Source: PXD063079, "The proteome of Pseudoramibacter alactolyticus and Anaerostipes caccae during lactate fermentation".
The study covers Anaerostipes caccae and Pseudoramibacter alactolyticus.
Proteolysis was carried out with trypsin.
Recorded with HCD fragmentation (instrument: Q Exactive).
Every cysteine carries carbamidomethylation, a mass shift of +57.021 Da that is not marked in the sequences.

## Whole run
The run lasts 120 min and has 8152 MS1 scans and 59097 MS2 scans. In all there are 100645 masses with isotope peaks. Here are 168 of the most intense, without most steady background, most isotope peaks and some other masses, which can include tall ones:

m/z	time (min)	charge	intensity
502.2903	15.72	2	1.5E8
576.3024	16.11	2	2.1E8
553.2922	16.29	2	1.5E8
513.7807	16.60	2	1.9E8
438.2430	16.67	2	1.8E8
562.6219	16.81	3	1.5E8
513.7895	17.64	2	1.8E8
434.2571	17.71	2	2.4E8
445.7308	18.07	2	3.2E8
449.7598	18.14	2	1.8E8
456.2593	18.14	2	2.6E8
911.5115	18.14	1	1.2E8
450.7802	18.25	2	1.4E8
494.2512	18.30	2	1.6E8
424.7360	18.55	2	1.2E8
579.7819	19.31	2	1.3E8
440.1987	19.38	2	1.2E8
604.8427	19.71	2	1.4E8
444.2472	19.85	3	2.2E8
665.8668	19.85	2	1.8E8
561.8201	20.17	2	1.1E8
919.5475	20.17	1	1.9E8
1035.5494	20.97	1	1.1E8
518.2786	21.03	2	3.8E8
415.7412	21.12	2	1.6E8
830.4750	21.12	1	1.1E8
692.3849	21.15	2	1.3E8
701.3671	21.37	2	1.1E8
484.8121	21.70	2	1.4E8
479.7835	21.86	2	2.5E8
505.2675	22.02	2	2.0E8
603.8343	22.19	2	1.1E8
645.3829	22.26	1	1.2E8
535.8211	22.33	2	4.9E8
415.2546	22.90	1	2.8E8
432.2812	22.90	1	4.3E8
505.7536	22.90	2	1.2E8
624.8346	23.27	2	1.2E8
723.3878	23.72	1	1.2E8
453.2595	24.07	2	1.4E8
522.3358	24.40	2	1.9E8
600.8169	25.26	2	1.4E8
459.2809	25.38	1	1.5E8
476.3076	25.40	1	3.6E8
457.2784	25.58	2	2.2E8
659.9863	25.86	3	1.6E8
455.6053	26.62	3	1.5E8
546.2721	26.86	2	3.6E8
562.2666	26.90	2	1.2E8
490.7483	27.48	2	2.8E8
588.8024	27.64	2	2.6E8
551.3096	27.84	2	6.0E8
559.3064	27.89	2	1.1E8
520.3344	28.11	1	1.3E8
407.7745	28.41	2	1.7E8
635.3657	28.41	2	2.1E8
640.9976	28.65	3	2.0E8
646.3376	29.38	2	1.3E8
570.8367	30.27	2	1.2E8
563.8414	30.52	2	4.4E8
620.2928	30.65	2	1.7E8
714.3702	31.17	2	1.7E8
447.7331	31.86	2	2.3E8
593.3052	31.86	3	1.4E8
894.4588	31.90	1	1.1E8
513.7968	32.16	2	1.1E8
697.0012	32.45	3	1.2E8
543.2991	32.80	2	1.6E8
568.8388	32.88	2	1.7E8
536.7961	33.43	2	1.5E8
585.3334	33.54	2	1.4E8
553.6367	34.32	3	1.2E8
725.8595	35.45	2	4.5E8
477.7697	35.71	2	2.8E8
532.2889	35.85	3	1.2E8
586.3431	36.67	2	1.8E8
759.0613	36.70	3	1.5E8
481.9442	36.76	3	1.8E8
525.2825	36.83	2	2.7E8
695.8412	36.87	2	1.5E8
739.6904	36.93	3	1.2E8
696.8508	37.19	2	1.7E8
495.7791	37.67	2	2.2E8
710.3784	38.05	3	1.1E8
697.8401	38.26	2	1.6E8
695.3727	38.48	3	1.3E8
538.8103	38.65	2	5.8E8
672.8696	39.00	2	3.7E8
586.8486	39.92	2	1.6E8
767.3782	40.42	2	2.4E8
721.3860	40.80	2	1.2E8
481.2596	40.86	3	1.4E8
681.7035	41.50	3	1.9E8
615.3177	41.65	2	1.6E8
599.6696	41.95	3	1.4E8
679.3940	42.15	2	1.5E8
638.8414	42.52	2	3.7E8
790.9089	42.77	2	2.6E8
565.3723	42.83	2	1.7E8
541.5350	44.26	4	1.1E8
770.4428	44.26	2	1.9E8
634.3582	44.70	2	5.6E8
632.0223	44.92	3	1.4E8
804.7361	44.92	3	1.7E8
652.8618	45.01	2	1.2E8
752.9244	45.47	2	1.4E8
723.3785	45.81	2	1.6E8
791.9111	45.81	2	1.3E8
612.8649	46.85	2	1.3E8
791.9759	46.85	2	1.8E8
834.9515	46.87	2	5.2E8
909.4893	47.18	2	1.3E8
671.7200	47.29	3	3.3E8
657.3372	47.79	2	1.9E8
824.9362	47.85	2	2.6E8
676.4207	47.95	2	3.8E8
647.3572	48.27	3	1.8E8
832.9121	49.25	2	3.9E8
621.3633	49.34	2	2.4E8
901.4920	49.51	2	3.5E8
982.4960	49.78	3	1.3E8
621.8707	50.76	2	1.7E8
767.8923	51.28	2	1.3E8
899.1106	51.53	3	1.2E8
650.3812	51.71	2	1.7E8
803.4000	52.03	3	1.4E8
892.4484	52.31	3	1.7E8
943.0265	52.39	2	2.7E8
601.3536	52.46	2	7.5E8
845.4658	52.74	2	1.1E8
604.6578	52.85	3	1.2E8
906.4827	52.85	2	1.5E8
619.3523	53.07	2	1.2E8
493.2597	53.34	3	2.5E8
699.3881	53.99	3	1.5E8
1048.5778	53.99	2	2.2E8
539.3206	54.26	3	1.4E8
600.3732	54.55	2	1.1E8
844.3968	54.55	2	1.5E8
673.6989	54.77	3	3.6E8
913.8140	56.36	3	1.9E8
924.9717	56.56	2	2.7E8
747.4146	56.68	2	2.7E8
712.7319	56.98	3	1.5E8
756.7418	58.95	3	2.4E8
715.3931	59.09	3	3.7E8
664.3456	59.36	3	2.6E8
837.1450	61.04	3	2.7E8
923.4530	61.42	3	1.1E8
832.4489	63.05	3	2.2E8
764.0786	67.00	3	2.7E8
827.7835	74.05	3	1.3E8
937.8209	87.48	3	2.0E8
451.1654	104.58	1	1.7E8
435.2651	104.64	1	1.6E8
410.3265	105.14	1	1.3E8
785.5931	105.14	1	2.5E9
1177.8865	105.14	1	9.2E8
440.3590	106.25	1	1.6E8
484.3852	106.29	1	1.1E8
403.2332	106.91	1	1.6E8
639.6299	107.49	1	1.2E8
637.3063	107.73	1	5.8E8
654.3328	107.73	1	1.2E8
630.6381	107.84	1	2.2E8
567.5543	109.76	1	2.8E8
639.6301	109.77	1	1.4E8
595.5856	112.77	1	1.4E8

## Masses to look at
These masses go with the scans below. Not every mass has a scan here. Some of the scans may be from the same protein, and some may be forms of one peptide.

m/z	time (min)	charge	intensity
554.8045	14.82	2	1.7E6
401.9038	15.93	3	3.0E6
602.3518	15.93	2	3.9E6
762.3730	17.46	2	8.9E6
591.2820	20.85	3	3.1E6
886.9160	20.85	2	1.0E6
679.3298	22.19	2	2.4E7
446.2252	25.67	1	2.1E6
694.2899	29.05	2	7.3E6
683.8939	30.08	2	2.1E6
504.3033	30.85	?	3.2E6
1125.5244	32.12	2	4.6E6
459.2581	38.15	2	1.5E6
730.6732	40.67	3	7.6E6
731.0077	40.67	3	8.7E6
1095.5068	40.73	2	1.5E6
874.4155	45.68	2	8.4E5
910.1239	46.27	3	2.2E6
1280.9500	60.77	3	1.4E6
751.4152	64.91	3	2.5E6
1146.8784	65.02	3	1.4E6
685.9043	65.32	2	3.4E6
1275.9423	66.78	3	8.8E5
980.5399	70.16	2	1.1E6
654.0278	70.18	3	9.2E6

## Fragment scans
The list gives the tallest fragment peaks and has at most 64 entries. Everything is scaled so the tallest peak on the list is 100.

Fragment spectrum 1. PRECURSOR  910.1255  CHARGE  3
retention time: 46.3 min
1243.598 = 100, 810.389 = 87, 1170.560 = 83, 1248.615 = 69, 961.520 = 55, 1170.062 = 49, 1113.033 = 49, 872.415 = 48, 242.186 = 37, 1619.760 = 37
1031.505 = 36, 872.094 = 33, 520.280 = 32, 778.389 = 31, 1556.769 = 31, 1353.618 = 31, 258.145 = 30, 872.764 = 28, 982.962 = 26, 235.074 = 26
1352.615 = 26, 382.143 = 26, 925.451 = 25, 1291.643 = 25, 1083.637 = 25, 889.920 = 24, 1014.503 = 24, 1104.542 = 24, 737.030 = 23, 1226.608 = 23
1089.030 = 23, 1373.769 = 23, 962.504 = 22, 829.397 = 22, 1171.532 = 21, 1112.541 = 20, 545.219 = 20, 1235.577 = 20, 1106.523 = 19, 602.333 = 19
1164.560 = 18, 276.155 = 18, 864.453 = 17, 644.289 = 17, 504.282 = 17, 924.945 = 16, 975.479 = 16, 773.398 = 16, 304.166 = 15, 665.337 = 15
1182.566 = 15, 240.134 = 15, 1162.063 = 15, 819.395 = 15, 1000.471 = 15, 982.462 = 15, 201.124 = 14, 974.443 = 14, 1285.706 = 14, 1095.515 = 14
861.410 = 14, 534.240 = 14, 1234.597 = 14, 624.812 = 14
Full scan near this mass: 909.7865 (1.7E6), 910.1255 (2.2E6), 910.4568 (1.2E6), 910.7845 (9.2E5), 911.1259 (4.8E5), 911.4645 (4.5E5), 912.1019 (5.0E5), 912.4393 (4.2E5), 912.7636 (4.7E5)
Peak identities: no ion series assigned
Assignment: not identified

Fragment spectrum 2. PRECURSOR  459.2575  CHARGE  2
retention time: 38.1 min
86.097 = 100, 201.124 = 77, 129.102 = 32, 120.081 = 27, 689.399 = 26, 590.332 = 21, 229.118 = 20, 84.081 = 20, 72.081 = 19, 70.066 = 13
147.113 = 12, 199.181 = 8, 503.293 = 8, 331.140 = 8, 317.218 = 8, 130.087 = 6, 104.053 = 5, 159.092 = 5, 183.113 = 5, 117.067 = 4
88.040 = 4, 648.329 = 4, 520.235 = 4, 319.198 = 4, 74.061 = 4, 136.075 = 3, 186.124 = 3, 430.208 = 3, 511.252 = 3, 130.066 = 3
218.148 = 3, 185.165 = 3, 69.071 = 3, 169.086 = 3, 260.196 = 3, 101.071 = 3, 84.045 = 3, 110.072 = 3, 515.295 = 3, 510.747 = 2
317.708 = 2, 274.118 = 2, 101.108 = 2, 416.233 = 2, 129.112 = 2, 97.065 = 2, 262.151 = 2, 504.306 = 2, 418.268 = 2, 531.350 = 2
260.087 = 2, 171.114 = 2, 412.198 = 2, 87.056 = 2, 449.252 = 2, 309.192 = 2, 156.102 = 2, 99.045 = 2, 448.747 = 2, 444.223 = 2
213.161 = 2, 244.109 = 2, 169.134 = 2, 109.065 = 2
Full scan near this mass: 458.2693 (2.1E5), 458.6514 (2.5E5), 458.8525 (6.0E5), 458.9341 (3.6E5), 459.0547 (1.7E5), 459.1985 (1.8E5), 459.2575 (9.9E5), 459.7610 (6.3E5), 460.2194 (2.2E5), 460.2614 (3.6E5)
Peak identities: [(147.113, "y1"), (260.196, "y2"), (317.218, "y3"), (503.293, "y4"), (590.332, "y5"), (689.399, "y6"), (229.118, "b2"), (129.102, "y1-18"), (130.087, "y1-17"), (88.040, "a1"), (201.124, "a2"), (171.114, "internal-GI"), (185.165, "internal-LV-28"), (213.161, "internal-LV"), (244.109, "internal-WG"), (274.118, "internal-SW"), (331.140, "internal-SWG"), (430.208, "internal-VSWG"), (444.223, "internal-SWGI"), (72.081, "immonium V"), (84.081, "immonium K-17"), (86.097, "immonium L/I"), (101.108, "immonium K"), (159.092, "immonium W")]
Assignment: DLVSWGIK
Match confidence: confident
Other candidates: none found
From: Redox-sensing transcriptional repressor Rex (rex, B0MCI2, Anaerostipes caccae)

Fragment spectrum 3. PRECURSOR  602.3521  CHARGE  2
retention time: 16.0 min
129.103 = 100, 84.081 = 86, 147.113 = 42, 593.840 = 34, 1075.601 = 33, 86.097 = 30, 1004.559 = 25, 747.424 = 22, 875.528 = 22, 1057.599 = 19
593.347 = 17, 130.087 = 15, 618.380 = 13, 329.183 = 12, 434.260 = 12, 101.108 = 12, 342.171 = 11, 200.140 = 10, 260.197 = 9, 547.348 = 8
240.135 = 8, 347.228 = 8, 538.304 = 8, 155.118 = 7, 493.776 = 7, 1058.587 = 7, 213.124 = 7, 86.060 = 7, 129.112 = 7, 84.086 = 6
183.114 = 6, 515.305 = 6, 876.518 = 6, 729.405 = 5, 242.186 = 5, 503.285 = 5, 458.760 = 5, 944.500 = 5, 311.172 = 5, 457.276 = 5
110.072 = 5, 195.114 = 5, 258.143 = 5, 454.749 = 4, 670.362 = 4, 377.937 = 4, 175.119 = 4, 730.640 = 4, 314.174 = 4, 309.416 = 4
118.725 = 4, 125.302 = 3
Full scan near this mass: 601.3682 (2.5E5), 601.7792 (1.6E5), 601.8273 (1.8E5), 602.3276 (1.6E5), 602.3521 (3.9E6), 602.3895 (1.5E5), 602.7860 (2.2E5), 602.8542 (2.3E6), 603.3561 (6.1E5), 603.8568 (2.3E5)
Peak identities: [(147.113, "y1"), (260.197, "y2"), (347.228, "y3"), (434.260, "y4"), (547.348, "y5"), (618.380, "y6"), (747.424, "y7"), (875.528, "y8"), (1004.559, "y9"), (1075.601, "y10"), (538.304, "y10(2+)"), (200.140, "b2"), (329.183, "b3"), (457.276, "b4"), (944.500, "b9"), (1057.599, "b10"), (129.103, "y1-18"), (130.087, "y1-17"), (242.186, "y2-18"), (729.405, "y7-18"), (493.776, "y9-18(2+)"), (1058.587, "y10-17"), (183.114, "b2-17"), (311.172, "b3-18"), (101.108, "a1"), (593.347, "precursor-18(2+)"), (593.840, "precursor-17(2+)"), (240.135, "internal-EK-18"), (258.143, "internal-EK"), (314.174, "internal-EAL"), (84.081, "immonium K-17"), (86.097, "immonium L/I")]
Assignment: KAEKEALSSLK
Match confidence: confident
Other candidates: none found
From: ABC transporter, substrate-binding protein, family 3 (ANACAC_00234, B0M9L5, Anaerostipes caccae)

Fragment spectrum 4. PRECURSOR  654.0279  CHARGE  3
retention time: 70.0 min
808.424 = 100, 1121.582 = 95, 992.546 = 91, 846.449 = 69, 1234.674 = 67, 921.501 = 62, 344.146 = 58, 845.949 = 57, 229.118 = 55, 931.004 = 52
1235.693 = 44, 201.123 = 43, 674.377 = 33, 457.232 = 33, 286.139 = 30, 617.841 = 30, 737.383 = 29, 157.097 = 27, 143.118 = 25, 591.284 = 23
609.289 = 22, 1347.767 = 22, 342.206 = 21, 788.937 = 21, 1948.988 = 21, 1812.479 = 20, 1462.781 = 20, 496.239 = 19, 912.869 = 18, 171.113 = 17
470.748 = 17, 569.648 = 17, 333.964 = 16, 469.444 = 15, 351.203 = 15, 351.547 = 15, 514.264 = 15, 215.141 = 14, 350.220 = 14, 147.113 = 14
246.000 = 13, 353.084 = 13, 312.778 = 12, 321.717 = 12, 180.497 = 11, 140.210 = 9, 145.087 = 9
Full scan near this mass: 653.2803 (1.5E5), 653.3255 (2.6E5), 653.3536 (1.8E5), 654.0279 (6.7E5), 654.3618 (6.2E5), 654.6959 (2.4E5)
Peak identities: [(147.113, "y1"), (351.203, "y3"), (609.289, "y5"), (737.383, "y6"), (808.424, "y7"), (921.501, "y8"), (992.546, "y9"), (1121.582, "y10"), (1234.674, "y11"), (617.841, "y11(2+)"), (1347.767, "y12"), (674.377, "y12(2+)"), (1462.781, "y13"), (845.949, "y15(2+)"), (931.004, "y17(2+)"), (157.097, "b2"), (591.284, "y5-18"), (143.118, "internal-GI-28"), (171.113, "internal-GI"), (201.123, "internal-ID-28"), (229.118, "internal-ID"), (286.139, "internal-GID"), (344.146, "internal-DLD"), (457.232, "internal-IDLD"), (846.449, "y15(2+) M+1")]
Assignment: VGIDLDLLEAIAKEEGFK
Match confidence: confident
Other candidates: none found
From: ABC transporter, substrate-binding protein, family 3 (ANACAC_00234, B0M9L5, Anaerostipes caccae)

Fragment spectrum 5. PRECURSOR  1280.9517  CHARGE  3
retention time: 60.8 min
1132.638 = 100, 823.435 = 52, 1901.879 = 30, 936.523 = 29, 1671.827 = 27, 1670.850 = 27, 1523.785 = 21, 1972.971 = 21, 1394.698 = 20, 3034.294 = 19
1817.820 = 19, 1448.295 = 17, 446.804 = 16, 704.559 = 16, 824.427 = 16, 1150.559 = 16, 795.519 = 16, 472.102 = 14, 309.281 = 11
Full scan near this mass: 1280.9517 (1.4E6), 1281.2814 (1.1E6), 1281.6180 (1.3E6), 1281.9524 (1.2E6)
Peak identities: [(823.435, "y7"), (936.523, "y8"), (1132.638, "y10"), (1523.785, "y13"), (1670.850, "y14"), (1972.971, "y17")]
Assignment: QFKDSPTM(ox)YQAVLTGNAAACFEDFPVISYQIGQK
Match confidence: tentative
Other candidates: none found
From: ABC transporter, substrate-binding protein, family 3 (ANACAC_00234, B0M9L5, Anaerostipes caccae), if the peptide is right

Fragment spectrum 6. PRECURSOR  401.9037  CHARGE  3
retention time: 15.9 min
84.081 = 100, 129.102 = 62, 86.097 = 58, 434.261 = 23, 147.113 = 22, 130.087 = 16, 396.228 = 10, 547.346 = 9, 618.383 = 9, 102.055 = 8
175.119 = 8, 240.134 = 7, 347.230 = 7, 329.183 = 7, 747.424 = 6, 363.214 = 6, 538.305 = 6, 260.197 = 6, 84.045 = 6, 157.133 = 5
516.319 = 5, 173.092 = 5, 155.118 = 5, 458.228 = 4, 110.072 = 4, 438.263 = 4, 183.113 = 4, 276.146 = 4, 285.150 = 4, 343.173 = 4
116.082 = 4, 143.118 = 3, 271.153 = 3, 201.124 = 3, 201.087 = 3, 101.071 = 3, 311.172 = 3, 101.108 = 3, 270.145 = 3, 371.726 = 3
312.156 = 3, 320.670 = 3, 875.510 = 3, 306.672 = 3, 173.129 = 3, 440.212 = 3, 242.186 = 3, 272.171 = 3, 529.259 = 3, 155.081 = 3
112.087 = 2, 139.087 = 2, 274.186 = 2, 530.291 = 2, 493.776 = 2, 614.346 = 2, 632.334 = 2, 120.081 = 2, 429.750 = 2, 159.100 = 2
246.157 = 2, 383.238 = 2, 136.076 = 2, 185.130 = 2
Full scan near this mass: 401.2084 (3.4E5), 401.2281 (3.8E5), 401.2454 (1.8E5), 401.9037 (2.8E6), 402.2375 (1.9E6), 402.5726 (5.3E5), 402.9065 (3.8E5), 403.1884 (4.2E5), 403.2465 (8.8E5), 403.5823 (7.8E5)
Same neutral mass as scan 3, at another charge and at about the same time. Recurring here: that scan's y1, y2, y3, y4, y5, y6, y7 and y10(2+).
Peak identities: [(147.113, "y1"), (260.197, "y2"), (347.230, "y3"), (434.261, "y4"), (547.346, "y5"), (618.383, "y6"), (747.424, "y7"), (438.263, "y8(2+)"), (538.305, "y10(2+)"), (329.183, "b3"), (129.102, "y1-18"), (130.087, "y1-17"), (242.186, "y2-18"), (429.750, "y8-17(2+)"), (493.776, "y9-18(2+)"), (183.113, "b2-17"), (311.172, "b3-18"), (312.156, "b3-17"), (285.150, "b5-17(2+)"), (320.670, "b6-17(2+)"), (101.108, "a1"), (396.228, "precursor-17(3+)"), (157.133, "internal-AL-28"), (173.092, "internal-AE-28"), (173.129, "internal-LS-28"), (185.130, "internal-AL"), (201.087, "internal-AE"), (201.124, "internal-LS"), (458.228, "internal-AEKE"), (84.045, "immonium E-18"), (84.081, "immonium K-17"), (86.097, "immonium L/I"), (102.055, "immonium E")]
Assignment: KAEKEALSSLK
Match confidence: confident
Other candidates: none found
From: ABC transporter, substrate-binding protein, family 3 (ANACAC_00234, B0M9L5, Anaerostipes caccae)

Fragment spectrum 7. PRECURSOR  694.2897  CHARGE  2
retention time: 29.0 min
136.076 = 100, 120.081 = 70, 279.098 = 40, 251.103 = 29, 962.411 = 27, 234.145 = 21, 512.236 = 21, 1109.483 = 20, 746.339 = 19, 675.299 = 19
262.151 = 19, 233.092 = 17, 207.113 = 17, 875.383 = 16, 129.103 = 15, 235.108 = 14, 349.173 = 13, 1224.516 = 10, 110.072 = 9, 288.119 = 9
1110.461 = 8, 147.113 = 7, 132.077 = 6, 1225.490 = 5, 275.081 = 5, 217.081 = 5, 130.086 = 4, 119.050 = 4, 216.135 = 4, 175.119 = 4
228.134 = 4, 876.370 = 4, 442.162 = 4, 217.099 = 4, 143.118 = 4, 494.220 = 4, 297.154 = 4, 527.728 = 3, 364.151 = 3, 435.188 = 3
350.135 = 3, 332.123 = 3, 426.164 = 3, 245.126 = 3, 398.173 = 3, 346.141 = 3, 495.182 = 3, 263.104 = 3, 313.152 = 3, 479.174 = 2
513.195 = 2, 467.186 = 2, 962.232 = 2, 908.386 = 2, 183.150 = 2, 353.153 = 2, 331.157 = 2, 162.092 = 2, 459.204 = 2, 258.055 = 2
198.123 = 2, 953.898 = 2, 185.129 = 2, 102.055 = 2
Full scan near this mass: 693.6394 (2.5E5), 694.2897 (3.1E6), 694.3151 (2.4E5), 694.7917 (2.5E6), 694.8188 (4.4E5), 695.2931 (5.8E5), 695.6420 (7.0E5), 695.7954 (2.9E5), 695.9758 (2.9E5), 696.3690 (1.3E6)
Peak identities: [(147.113, "y1"), (234.145, "y2"), (349.173, "y3"), (512.236, "y4"), (675.299, "y5"), (746.339, "y6"), (875.383, "y7"), (962.411, "y8"), (1109.483, "y9"), (1224.516, "y10"), (279.098, "b2"), (426.164, "b3"), (513.195, "b4"), (129.103, "y1-18"), (130.086, "y1-17"), (216.135, "y2-18"), (331.157, "y3-18"), (494.220, "y4-18"), (251.103, "a2"), (398.173, "a3"), (207.113, "internal-FS-28"), (217.081, "internal-SE"), (217.099, "internal-FS-18"), (235.108, "internal-FS"), (263.104, "internal-DF"), (288.119, "internal-SEA"), (332.123, "internal-DFS-18"), (346.141, "internal-FSE-18"), (350.135, "internal-DFS"), (364.151, "internal-FSE"), (435.188, "internal-FSEA"), (442.162, "internal-YYD"), (102.055, "immonium E"), (120.081, "immonium F"), (136.076, "immonium Y")]
Assignment: YDFSEAYYDSK
Match confidence: confident
Other candidates: none found
From: ABC transporter, substrate-binding protein, family 3 (ANACAC_00234, B0M9L5, Anaerostipes caccae)

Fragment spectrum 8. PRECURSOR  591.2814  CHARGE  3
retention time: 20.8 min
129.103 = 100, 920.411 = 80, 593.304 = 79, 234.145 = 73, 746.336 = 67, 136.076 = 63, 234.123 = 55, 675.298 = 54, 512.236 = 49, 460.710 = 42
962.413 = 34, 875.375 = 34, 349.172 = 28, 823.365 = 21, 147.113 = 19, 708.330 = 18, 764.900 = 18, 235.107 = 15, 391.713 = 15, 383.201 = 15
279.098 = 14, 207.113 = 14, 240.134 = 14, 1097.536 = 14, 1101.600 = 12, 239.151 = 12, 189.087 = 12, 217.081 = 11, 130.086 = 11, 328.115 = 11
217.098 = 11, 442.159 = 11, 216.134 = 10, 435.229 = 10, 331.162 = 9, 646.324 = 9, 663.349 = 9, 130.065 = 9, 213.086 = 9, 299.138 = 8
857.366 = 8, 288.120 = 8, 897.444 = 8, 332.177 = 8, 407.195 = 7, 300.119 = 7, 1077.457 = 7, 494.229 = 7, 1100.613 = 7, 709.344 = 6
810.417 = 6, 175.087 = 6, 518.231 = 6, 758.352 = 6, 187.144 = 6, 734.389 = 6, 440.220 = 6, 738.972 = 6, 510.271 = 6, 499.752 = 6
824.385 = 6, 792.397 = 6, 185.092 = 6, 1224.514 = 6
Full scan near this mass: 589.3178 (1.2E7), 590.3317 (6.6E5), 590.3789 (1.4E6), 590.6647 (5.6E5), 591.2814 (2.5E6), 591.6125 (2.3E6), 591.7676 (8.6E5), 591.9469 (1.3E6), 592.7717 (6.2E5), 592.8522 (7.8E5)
Against scan 7, the neutral mass is about 384.26 Da heavier. Recurring here: scan 7's y2, y3, y4, y5, y6, y7, y8 and y10. Moved by the same mass: scan 7's b2 to 663.349 (b5 here), b3 to 810.417 (b6 here), b4 to 897.444 (b7 here).
Peak identities: [(147.113, "y1"), (234.145, "y2"), (349.172, "y3"), (175.087, "y3(2+)"), (512.236, "y4"), (675.298, "y5"), (746.336, "y6"), (875.375, "y7"), (962.413, "y8"), (1224.514, "y10"), (663.349, "b5"), (332.177, "b5(2+)"), (810.417, "b6"), (897.444, "b7"), (1097.536, "b9"), (129.103, "y1-18"), (130.086, "y1-17"), (216.134, "y2-18"), (331.162, "y3-18"), (494.229, "y4-18"), (857.366, "y7-18"), (239.151, "b2-18"), (240.134, "b2-17"), (646.324, "b5-17"), (792.397, "b6-18"), (440.220, "b7-18(2+)"), (189.087, "internal-SE-28"), (207.113, "internal-FS-28"), (217.081, "internal-SE"), (217.098, "internal-FS-18"), (235.107, "internal-FS"), (279.098, "internal-YD"), (288.120, "internal-SEA"), (407.195, "internal-KYD"), (442.159, "internal-YYD"), (136.076, "immonium Y")]
Assignment: KQKYDFSEAYYDSK
Match confidence: confident
Other candidates: none found
From: ABC transporter, substrate-binding protein, family 3 (ANACAC_00234, B0M9L5, Anaerostipes caccae)

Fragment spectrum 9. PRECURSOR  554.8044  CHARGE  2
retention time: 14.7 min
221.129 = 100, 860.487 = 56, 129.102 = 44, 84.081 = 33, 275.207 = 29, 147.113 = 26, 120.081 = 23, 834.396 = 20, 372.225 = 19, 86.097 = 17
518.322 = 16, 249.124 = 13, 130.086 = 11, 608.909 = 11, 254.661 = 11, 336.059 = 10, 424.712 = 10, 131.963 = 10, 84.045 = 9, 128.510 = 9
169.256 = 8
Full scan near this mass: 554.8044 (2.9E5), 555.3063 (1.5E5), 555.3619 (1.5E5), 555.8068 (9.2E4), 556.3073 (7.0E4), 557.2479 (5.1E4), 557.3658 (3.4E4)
Peak identities: [(147.113, "y1"), (275.207, "y2"), (518.322, "y4"), (860.487, "y7"), (249.124, "b2"), (834.396, "b7"), (129.102, "y1-18"), (130.086, "y1-17"), (372.225, "y3-18"), (221.129, "a2"), (84.081, "immonium K-17"), (86.097, "immonium L/I"), (120.081, "immonium F")]
Assignment: TFDNIKDKK
Match confidence: confident
Other candidates: none found
From: ABC transporter, substrate-binding protein, family 3 (ANACAC_00234, B0M9L5, Anaerostipes caccae)

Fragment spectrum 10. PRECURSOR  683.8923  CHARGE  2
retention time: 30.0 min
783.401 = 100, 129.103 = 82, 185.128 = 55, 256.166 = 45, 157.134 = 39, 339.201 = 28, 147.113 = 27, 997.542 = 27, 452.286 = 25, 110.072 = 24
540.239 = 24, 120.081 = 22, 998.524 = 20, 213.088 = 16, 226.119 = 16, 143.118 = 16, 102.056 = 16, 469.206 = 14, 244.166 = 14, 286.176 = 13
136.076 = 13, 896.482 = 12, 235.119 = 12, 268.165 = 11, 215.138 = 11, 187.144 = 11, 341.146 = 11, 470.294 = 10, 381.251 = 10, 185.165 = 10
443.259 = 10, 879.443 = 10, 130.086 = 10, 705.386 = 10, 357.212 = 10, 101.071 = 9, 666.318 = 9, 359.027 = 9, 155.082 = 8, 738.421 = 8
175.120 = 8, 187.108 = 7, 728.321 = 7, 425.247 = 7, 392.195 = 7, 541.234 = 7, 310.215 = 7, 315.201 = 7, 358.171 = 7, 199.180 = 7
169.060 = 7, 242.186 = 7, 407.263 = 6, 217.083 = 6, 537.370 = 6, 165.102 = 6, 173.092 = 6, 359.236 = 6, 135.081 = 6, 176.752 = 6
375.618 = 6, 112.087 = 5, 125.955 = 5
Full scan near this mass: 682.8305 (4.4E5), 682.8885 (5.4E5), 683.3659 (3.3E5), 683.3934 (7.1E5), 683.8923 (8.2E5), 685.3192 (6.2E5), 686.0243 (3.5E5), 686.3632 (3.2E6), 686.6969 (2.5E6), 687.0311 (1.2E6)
Peak identities: [(147.113, "y1"), (244.166, "y2"), (315.201, "y3"), (443.259, "y4"), (783.401, "y7"), (896.482, "y8"), (997.542, "y9"), (185.128, "b2"), (256.166, "b3"), (470.294, "b5"), (129.103, "y1-18"), (130.086, "y1-17"), (452.286, "b5-18"), (157.134, "a2"), (187.144, "internal-LT-28"), (215.138, "internal-LT"), (226.119, "internal-PQ"), (268.165, "internal-ALT-18"), (286.176, "internal-ALT"), (339.201, "internal-LPQ"), (341.146, "internal-PQD"), (357.212, "internal-AALT"), (469.206, "internal-PQDQ"), (540.239, "internal-PQDQA"), (101.071, "immonium Q")]
Assignment: IAALTLPQDQAPK via the M+1 peak
Match confidence: confident
Other candidates: none found
From: Redox-sensing transcriptional repressor Rex (rex, B0MCI2, Anaerostipes caccae)

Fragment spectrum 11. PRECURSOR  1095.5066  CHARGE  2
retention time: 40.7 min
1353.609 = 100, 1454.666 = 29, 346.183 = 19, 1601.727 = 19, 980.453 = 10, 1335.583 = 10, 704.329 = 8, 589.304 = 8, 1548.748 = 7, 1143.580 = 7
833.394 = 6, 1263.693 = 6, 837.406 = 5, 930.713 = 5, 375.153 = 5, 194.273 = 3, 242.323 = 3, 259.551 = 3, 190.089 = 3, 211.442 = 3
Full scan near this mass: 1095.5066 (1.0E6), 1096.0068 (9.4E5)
Peak identities: [(346.183, "y3"), (589.304, "y5"), (704.329, "y6"), (980.453, "y8"), (1353.609, "y11"), (1454.666, "y12"), (837.406, "b8"), (1601.727, "b14"), (1335.583, "y11-18"), (375.153, "internal-ASDT")]
Assignment: IASDTTFTPFEFEDKDGNR
Match confidence: fairly confident
Other candidates: none found
From: ABC transporter, substrate-binding protein, family 3 (ANACAC_00234, B0M9L5, Anaerostipes caccae)

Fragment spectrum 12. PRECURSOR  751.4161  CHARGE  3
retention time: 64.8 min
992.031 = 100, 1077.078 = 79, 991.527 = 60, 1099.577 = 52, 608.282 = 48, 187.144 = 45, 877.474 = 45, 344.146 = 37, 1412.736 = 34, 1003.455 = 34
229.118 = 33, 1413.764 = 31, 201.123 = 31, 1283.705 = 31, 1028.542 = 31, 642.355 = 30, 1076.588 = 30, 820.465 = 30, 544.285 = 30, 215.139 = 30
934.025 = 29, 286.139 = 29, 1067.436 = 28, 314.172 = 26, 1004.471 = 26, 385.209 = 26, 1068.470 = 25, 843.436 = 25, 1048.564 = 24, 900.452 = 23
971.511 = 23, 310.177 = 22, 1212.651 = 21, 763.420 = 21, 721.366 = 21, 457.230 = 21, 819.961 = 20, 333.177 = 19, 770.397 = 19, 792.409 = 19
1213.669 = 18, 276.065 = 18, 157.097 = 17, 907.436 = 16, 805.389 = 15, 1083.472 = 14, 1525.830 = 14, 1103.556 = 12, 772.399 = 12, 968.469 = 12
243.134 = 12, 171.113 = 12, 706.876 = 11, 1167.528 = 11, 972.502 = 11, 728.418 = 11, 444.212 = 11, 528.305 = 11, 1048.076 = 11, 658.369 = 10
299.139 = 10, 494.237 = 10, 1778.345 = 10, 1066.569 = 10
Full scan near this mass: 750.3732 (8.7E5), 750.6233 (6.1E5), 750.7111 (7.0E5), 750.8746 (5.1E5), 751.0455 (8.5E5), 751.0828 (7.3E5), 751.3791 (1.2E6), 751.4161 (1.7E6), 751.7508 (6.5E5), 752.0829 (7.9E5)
Peak identities: [(310.177, "y2"), (642.355, "y5"), (900.452, "y7"), (1028.542, "y8"), (1099.577, "y9"), (1212.651, "y10"), (1283.705, "y11"), (1412.736, "y12"), (706.876, "y12(2+)"), (1525.830, "y13"), (763.420, "y13(2+)"), (819.961, "y14(2+)"), (877.474, "y15(2+)"), (934.025, "y16(2+)"), (991.527, "y17(2+)"), (1048.076, "y18(2+)"), (1076.588, "y19(2+)"), (157.097, "b2"), (385.209, "b4"), (286.139, "internal-GID"), (314.172, "internal-LEA"), (344.146, "internal-DLD"), (444.212, "internal-KEEG"), (457.230, "internal-IDLD"), (820.465, "y14(2+) M+1"), (992.031, "y17(2+) M+1")]
Assignment: VGIDLDLLEAIAKEEGFKYK via the M+1 peak
Match confidence: confident
Other candidates: none found
From: ABC transporter, substrate-binding protein, family 3 (ANACAC_00234, B0M9L5, Anaerostipes caccae)

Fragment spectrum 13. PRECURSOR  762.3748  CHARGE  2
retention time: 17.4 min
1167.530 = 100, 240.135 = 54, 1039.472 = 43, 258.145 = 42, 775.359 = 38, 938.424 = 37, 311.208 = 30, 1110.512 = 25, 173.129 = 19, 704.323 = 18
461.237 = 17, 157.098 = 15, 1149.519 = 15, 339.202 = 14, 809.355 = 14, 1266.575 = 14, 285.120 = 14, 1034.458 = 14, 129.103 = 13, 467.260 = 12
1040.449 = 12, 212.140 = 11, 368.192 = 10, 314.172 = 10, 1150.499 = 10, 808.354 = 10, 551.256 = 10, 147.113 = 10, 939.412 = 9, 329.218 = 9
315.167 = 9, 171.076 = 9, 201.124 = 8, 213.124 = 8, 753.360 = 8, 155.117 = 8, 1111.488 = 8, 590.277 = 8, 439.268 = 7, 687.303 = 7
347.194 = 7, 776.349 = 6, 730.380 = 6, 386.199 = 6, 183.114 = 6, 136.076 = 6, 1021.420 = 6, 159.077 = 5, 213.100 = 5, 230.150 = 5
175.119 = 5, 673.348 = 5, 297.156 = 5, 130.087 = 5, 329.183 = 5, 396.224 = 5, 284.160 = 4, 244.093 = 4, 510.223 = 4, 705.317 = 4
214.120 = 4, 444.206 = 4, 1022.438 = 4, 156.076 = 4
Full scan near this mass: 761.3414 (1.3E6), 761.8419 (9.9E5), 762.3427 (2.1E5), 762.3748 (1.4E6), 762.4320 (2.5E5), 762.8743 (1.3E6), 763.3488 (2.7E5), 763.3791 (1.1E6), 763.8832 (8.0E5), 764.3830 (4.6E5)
Peak identities: [(147.113, "y1"), (347.194, "y3"), (461.237, "y4"), (590.277, "y5"), (704.323, "y6"), (775.359, "y7"), (938.424, "y8"), (1039.472, "y9"), (1110.512, "y10"), (1167.530, "y11"), (157.098, "b2"), (258.145, "b3"), (130.087, "y1-17"), (329.183, "y3-18"), (444.206, "y4-17"), (687.303, "y6-17"), (1022.438, "y9-17"), (1149.519, "y11-18"), (1150.499, "y11-17"), (240.135, "b3-18"), (339.202, "b4-18"), (396.224, "b5-18"), (467.260, "b6-18"), (129.103, "a2"), (230.150, "a3"), (753.360, "precursor-18(2+)"), (159.077, "internal-GT"), (173.129, "internal-TV-28"), (183.114, "internal-TV-18"), (201.124, "internal-TV"), (244.093, "internal-NE"), (315.167, "internal-GTVG"), (136.076, "immonium Y")]
Assignment: VGTVGATYANENAEK
Match confidence: confident
Other candidates: none found
From: ABC transporter, substrate-binding protein, family 3 (ANACAC_00234, B0M9L5, Anaerostipes caccae)

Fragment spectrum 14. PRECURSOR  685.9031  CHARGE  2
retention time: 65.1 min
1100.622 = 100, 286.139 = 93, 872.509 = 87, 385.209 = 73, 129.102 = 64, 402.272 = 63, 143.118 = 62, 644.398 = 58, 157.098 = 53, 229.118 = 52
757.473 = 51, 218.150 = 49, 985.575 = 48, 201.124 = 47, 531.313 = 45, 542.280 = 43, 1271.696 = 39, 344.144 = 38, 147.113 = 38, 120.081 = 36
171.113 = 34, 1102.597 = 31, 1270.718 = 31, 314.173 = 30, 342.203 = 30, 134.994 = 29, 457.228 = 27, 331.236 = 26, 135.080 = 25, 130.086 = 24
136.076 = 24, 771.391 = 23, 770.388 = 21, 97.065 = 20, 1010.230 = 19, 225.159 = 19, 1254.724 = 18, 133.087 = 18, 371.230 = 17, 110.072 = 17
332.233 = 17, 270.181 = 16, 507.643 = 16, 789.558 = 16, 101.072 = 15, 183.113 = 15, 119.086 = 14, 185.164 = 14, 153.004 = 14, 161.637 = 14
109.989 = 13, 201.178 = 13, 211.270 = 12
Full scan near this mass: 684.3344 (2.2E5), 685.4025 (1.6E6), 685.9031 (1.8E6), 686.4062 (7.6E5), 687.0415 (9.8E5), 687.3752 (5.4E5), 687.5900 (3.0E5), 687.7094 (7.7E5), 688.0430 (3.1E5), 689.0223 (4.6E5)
Peak identities: [(147.113, "y1"), (218.150, "y2"), (331.236, "y3"), (402.272, "y4"), (531.313, "y5"), (644.398, "y6"), (872.509, "y8"), (1100.622, "y10"), (1270.718, "y12"), (157.098, "b2"), (270.181, "b3"), (385.209, "b4"), (130.086, "y1-17"), (201.124, "y2-17"), (129.102, "a2"), (143.118, "internal-GI-28"), (171.113, "internal-GI"), (229.118, "internal-ID"), (286.139, "internal-GID"), (314.173, "internal-LEA"), (342.203, "internal-IDL"), (344.144, "internal-DLD"), (457.228, "internal-IDLD")]
Assignment: VGIDLDLLEAIAK via the M+1 peak
Match confidence: confident
Other candidates: none found
From: ABC transporter, substrate-binding protein, family 3 (ANACAC_00234, B0M9L5, Anaerostipes caccae)

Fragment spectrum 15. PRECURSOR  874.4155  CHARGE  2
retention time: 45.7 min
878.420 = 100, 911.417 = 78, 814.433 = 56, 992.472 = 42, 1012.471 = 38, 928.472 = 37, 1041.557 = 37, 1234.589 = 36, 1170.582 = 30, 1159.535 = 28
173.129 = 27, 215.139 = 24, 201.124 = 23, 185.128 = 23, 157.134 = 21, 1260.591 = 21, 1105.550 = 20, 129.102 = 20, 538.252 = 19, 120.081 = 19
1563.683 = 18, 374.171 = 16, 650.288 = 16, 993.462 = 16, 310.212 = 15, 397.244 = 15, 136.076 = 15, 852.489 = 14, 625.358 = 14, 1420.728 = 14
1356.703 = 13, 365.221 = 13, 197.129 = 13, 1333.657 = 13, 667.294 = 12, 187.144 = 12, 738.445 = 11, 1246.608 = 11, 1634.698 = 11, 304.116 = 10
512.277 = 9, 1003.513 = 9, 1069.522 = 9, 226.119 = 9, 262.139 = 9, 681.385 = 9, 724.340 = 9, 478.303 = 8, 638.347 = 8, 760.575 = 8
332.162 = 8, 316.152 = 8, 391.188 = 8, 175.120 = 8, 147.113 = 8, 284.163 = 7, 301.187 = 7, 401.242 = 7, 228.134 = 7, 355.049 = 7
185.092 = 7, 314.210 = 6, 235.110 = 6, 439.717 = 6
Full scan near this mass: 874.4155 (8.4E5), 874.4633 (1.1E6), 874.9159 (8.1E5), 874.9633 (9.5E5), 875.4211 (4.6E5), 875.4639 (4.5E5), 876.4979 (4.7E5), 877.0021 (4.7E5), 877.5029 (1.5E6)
Compared with scan 11, this peptide measures about 442.18 Da lighter. Moved by the same mass: scan 11's y6 to 262.139 (y2 here), y11 to 911.417 (y7 here), y12 to 1012.471 (y8 here).
Peak identities: [(147.113, "y1"), (262.139, "y2"), (391.188, "y3"), (538.252, "y4"), (667.294, "y5"), (911.417, "y7"), (1012.471, "y8"), (1159.535, "y9"), (1260.591, "y10"), (1563.683, "y13"), (1634.698, "y14"), (185.128, "b2"), (129.102, "y1-18"), (157.134, "a2"), (304.116, "internal-SDT"), (374.171, "internal-PFE"), (120.081, "immonium F")]
Assignment: IASDTTFTPFEFEDK
Match confidence: fairly confident
Other candidates: none found
From: ABC transporter, substrate-binding protein, family 3 (ANACAC_00234, B0M9L5, Anaerostipes caccae)
Probably co-isolated: LTLSVELNPGM(ox)TAMVR [z=2] - y1 175.120, b2 215.139, y8 878.420, y9 992.472, y10 1105.550, y11 1234.589, y12 1333.657

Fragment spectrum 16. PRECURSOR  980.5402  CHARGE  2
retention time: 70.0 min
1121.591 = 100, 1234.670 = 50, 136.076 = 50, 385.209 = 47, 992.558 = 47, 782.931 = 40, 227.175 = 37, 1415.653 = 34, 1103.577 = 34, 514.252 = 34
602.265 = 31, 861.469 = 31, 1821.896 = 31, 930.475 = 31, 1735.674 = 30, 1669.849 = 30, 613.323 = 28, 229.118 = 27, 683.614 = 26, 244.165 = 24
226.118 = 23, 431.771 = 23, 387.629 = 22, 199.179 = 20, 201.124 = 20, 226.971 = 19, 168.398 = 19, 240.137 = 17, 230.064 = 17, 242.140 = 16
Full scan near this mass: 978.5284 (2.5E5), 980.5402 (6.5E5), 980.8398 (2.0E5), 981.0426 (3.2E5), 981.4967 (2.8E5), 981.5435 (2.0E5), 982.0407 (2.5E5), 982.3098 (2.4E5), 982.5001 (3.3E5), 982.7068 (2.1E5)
Same neutral mass as scan 4, in a different charge state and at about the same time. The peaks in common include that scan's y9, y10 and y11.
Peak identities: [(992.558, "y9"), (1121.591, "y10"), (1234.670, "y11"), (385.209, "b4"), (613.323, "b6"), (1103.577, "y10-18")]
Assignment: VGIDLDLLEAIAKEEGFK
Match confidence: fairly confident
Other candidates: none found
From: ABC transporter, substrate-binding protein, family 3 (ANACAC_00234, B0M9L5, Anaerostipes caccae)

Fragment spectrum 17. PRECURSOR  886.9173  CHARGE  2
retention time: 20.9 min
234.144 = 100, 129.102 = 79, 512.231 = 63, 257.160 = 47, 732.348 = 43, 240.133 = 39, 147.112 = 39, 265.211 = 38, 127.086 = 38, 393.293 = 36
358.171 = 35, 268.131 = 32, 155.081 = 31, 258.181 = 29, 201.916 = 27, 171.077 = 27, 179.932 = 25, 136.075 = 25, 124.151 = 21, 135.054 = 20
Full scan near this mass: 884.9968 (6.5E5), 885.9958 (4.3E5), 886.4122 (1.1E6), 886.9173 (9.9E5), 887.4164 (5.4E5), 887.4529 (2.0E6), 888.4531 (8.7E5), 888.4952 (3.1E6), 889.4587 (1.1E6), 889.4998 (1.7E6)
Peak identities: [(147.112, "y1"), (234.144, "y2"), (512.231, "y4"), (257.160, "b2"), (129.102, "y1-18"), (240.133, "b2-17"), (136.075, "immonium Y")]
Assignment: KQKYDFSEAYYDSK via the M+1 peak
Match confidence: leaning
Other candidates: none found
From: ABC transporter, substrate-binding protein, family 3 (ANACAC_00234, B0M9L5, Anaerostipes caccae), if the peptide is right

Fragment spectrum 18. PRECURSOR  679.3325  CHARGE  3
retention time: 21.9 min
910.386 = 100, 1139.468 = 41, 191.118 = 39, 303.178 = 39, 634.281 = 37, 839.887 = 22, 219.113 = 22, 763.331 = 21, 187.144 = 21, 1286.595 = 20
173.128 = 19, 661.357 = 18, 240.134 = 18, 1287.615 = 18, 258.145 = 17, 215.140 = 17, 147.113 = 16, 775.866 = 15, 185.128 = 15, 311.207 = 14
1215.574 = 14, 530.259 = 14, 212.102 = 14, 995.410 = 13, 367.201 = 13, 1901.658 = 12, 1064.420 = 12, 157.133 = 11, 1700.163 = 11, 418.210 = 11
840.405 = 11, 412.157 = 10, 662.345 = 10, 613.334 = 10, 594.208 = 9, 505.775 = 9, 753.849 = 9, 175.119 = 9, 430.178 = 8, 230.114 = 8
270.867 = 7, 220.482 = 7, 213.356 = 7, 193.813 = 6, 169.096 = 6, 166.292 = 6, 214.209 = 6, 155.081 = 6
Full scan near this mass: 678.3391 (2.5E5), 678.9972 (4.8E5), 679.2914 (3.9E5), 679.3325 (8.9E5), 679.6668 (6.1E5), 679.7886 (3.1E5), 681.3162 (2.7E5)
Peak identities: [(147.113, "y1"), (367.201, "y3"), (530.259, "y4"), (1215.574, "y10"), (1286.595, "y11"), (775.866, "y13(2+)"), (839.887, "y15(2+)"), (258.145, "b3"), (240.134, "b3-18")]
Assignment: VGTVGATYANENAEKYGYK via the M+1 peak
Match confidence: fairly confident
Other candidates: none found
From: ABC transporter, substrate-binding protein, family 3 (ANACAC_00234, B0M9L5, Anaerostipes caccae)

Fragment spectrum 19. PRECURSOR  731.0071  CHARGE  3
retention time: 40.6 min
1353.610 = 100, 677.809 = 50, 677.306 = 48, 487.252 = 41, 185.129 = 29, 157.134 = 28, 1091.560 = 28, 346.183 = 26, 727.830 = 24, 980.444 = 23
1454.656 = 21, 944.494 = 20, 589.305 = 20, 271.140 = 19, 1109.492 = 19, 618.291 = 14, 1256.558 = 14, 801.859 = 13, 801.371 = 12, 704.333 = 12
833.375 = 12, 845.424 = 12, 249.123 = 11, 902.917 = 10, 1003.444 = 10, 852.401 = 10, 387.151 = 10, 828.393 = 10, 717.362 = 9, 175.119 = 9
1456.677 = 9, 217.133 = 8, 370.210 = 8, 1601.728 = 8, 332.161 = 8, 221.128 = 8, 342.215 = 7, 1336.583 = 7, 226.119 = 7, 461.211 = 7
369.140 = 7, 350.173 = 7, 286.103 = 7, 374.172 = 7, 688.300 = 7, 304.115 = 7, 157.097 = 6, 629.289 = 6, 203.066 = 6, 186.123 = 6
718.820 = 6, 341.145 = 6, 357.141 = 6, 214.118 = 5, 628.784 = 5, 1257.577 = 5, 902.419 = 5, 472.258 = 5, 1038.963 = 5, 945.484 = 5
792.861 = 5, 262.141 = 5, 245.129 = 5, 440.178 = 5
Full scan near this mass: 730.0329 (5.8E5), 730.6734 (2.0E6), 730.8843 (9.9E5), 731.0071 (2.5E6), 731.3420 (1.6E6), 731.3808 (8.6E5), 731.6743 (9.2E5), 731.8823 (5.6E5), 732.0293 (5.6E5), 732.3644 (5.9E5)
Peak identities: [(175.119, "y1"), (346.183, "y3"), (461.211, "y4"), (589.305, "y5"), (704.333, "y6"), (833.375, "y7"), (980.444, "y8"), (1109.492, "y9"), (1256.558, "y10"), (628.784, "y10(2+)"), (1353.610, "y11"), (677.306, "y11(2+)"), (1454.656, "y12"), (727.830, "y12(2+)"), (801.371, "y13(2+)"), (902.419, "y15(2+)"), (1003.444, "y17(2+)"), (1038.963, "y18(2+)"), (185.129, "b2"), (1336.583, "y11-17"), (718.820, "y12-18(2+)"), (792.861, "y13-17(2+)"), (157.134, "a2"), (203.066, "internal-SD"), (217.133, "internal-PF-28"), (221.128, "internal-TF-28"), (245.129, "internal-PF"), (249.123, "internal-TF"), (286.103, "internal-SDT-18"), (304.115, "internal-SDT"), (332.161, "internal-TTF-18"), (350.173, "internal-TTF"), (374.172, "internal-PFE"), (629.289, "y10(2+) M+1"), (677.809, "y11(2+) M+1"), (902.917, "y15(2+) M+1")]
Assignment: IASDTTFTPFEFEDKDGNR via the M+1 peak
Match confidence: confident
Other candidates: none found
From: ABC transporter, substrate-binding protein, family 3 (ANACAC_00234, B0M9L5, Anaerostipes caccae)

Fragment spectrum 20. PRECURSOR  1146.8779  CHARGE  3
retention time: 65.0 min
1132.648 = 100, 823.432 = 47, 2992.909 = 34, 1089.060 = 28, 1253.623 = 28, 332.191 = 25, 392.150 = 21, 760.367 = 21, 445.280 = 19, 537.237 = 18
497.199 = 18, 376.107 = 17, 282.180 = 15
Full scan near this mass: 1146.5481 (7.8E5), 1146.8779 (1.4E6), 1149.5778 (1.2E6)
Peak identities: [(332.191, "y3"), (445.280, "y4"), (823.432, "y7"), (1132.648, "y10")]
Assignment: DSPTM(ox)YQAVLTGNAAACFEDFPVISYQIGQK via the M+1 peak
Match confidence: tentative
Other candidates: DSP(ox)TMYQAVLTGNAAACFEDFPVISYQIGQK via the M+1 peak [doubtful]
From: ABC transporter, substrate-binding protein, family 3 (ANACAC_00234, B0M9L5, Anaerostipes caccae), if the peptide is right

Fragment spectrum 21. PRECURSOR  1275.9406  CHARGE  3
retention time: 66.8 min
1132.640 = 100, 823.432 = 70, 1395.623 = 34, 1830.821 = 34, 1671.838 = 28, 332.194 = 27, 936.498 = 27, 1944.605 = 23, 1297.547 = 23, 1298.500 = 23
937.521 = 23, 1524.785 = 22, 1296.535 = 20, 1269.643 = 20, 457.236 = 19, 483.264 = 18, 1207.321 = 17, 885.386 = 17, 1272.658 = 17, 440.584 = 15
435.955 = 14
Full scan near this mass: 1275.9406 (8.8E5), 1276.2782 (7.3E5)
Peak identities: [(332.194, "y3"), (823.432, "y7"), (936.498, "y8"), (1132.640, "y10")]
Assignment: QFKDSPTMYQAVLTGN(deam)AAACFEDFPVISYQIGQK
Match confidence: doubtful
Other candidates: QFKDSPTMYQAVLTGNAAACFEDFPVISYQIGQK via the M+1 peak [doubtful]; QFKDSPTMYQ(deam)AVLTGNAAACFEDFPVISYQIGQK [doubtful]
From: ABC transporter, substrate-binding protein, family 3 (ANACAC_00234, B0M9L5, Anaerostipes caccae), if the peptide is right

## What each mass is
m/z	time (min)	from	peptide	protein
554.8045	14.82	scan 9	TFDNIKDKK	ABC transporter, substrate-binding protein, family 3 (B0M9L5)
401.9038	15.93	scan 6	KAEKEALSSLK	ABC transporter, substrate-binding protein, family 3 (B0M9L5)
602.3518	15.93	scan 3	KAEKEALSSLK	ABC transporter, substrate-binding protein, family 3 (B0M9L5)
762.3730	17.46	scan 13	VGTVGATYANENAEK	ABC transporter, substrate-binding protein, family 3 (B0M9L5)
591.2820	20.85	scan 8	KQKYDFSEAYYDSK	ABC transporter, substrate-binding protein, family 3 (B0M9L5)
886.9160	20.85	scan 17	KQKYDFSEAYYDSK via the M+1 peak (uncertain)	ABC transporter, substrate-binding protein, family 3 (B0M9L5), if the peptide is right
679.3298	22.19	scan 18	VGTVGATYANENAEKYGYK via the M+1 peak	ABC transporter, substrate-binding protein, family 3 (B0M9L5)
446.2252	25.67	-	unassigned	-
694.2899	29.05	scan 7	YDFSEAYYDSK	ABC transporter, substrate-binding protein, family 3 (B0M9L5)
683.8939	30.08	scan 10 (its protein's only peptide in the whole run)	IAALTLPQDQAPK via the M+1 peak	rex (rests on one peptide)
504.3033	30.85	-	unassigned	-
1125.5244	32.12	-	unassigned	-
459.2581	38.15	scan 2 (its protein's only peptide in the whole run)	DLVSWGIK	rex (rests on one peptide)
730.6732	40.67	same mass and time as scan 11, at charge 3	IASDTTFTPFEFEDKDGNR	ABC transporter, substrate-binding protein, family 3 (B0M9L5)
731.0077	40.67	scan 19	IASDTTFTPFEFEDKDGNR via the M+1 peak	ABC transporter, substrate-binding protein, family 3 (B0M9L5)
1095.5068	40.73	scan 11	IASDTTFTPFEFEDKDGNR	ABC transporter, substrate-binding protein, family 3 (B0M9L5)
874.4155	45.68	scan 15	IASDTTFTPFEFEDK	ABC transporter, substrate-binding protein, family 3 (B0M9L5)
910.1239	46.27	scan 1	unassigned	-
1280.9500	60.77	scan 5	QFKDSPTM(ox)YQAVLTGNAAACFEDFPVISYQIGQK (uncertain)	ABC transporter, substrate-binding protein, family 3 (B0M9L5), if the peptide is right
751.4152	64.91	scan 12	VGIDLDLLEAIAKEEGFKYK via the M+1 peak	ABC transporter, substrate-binding protein, family 3 (B0M9L5)
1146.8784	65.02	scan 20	DSPTM(ox)YQAVLTGNAAACFEDFPVISYQIGQK via the M+1 peak (uncertain)	ABC transporter, substrate-binding protein, family 3 (B0M9L5), if the peptide is right
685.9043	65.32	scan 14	VGIDLDLLEAIAK via the M+1 peak	ABC transporter, substrate-binding protein, family 3 (B0M9L5)
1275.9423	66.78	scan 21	QFKDSPTMYQAVLTGN(deam)AAACFEDFPVISYQIGQK (only a guess)	ABC transporter, substrate-binding protein, family 3 (B0M9L5), if the peptide is right
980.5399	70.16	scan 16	VGIDLDLLEAIAKEEGFK	ABC transporter, substrate-binding protein, family 3 (B0M9L5)
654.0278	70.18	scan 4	VGIDLDLLEAIAKEEGFK	ABC transporter, substrate-binding protein, family 3 (B0M9L5)

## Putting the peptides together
- Scans 2 and 10: 2 peptides of Redox-sensing transcriptional repressor Rex (rex, B0MCI2, Anaerostipes caccae). These scans cover residues 149-161 and 165-172 of its 216 residues.
- Scans 3, 4, 6, 7, 8, 9, 11, 12, 13, 14, 15, 16, 18 and 19: 11 peptides of ABC transporter, substrate-binding protein, family 3 (ANACAC_00234, B0M9L5, Anaerostipes caccae). These scans cover residues 37-75, 107-120, 131-150 and 158-176 of its 268 residues. Scans 5, 17, 20 and 21 may belong here too.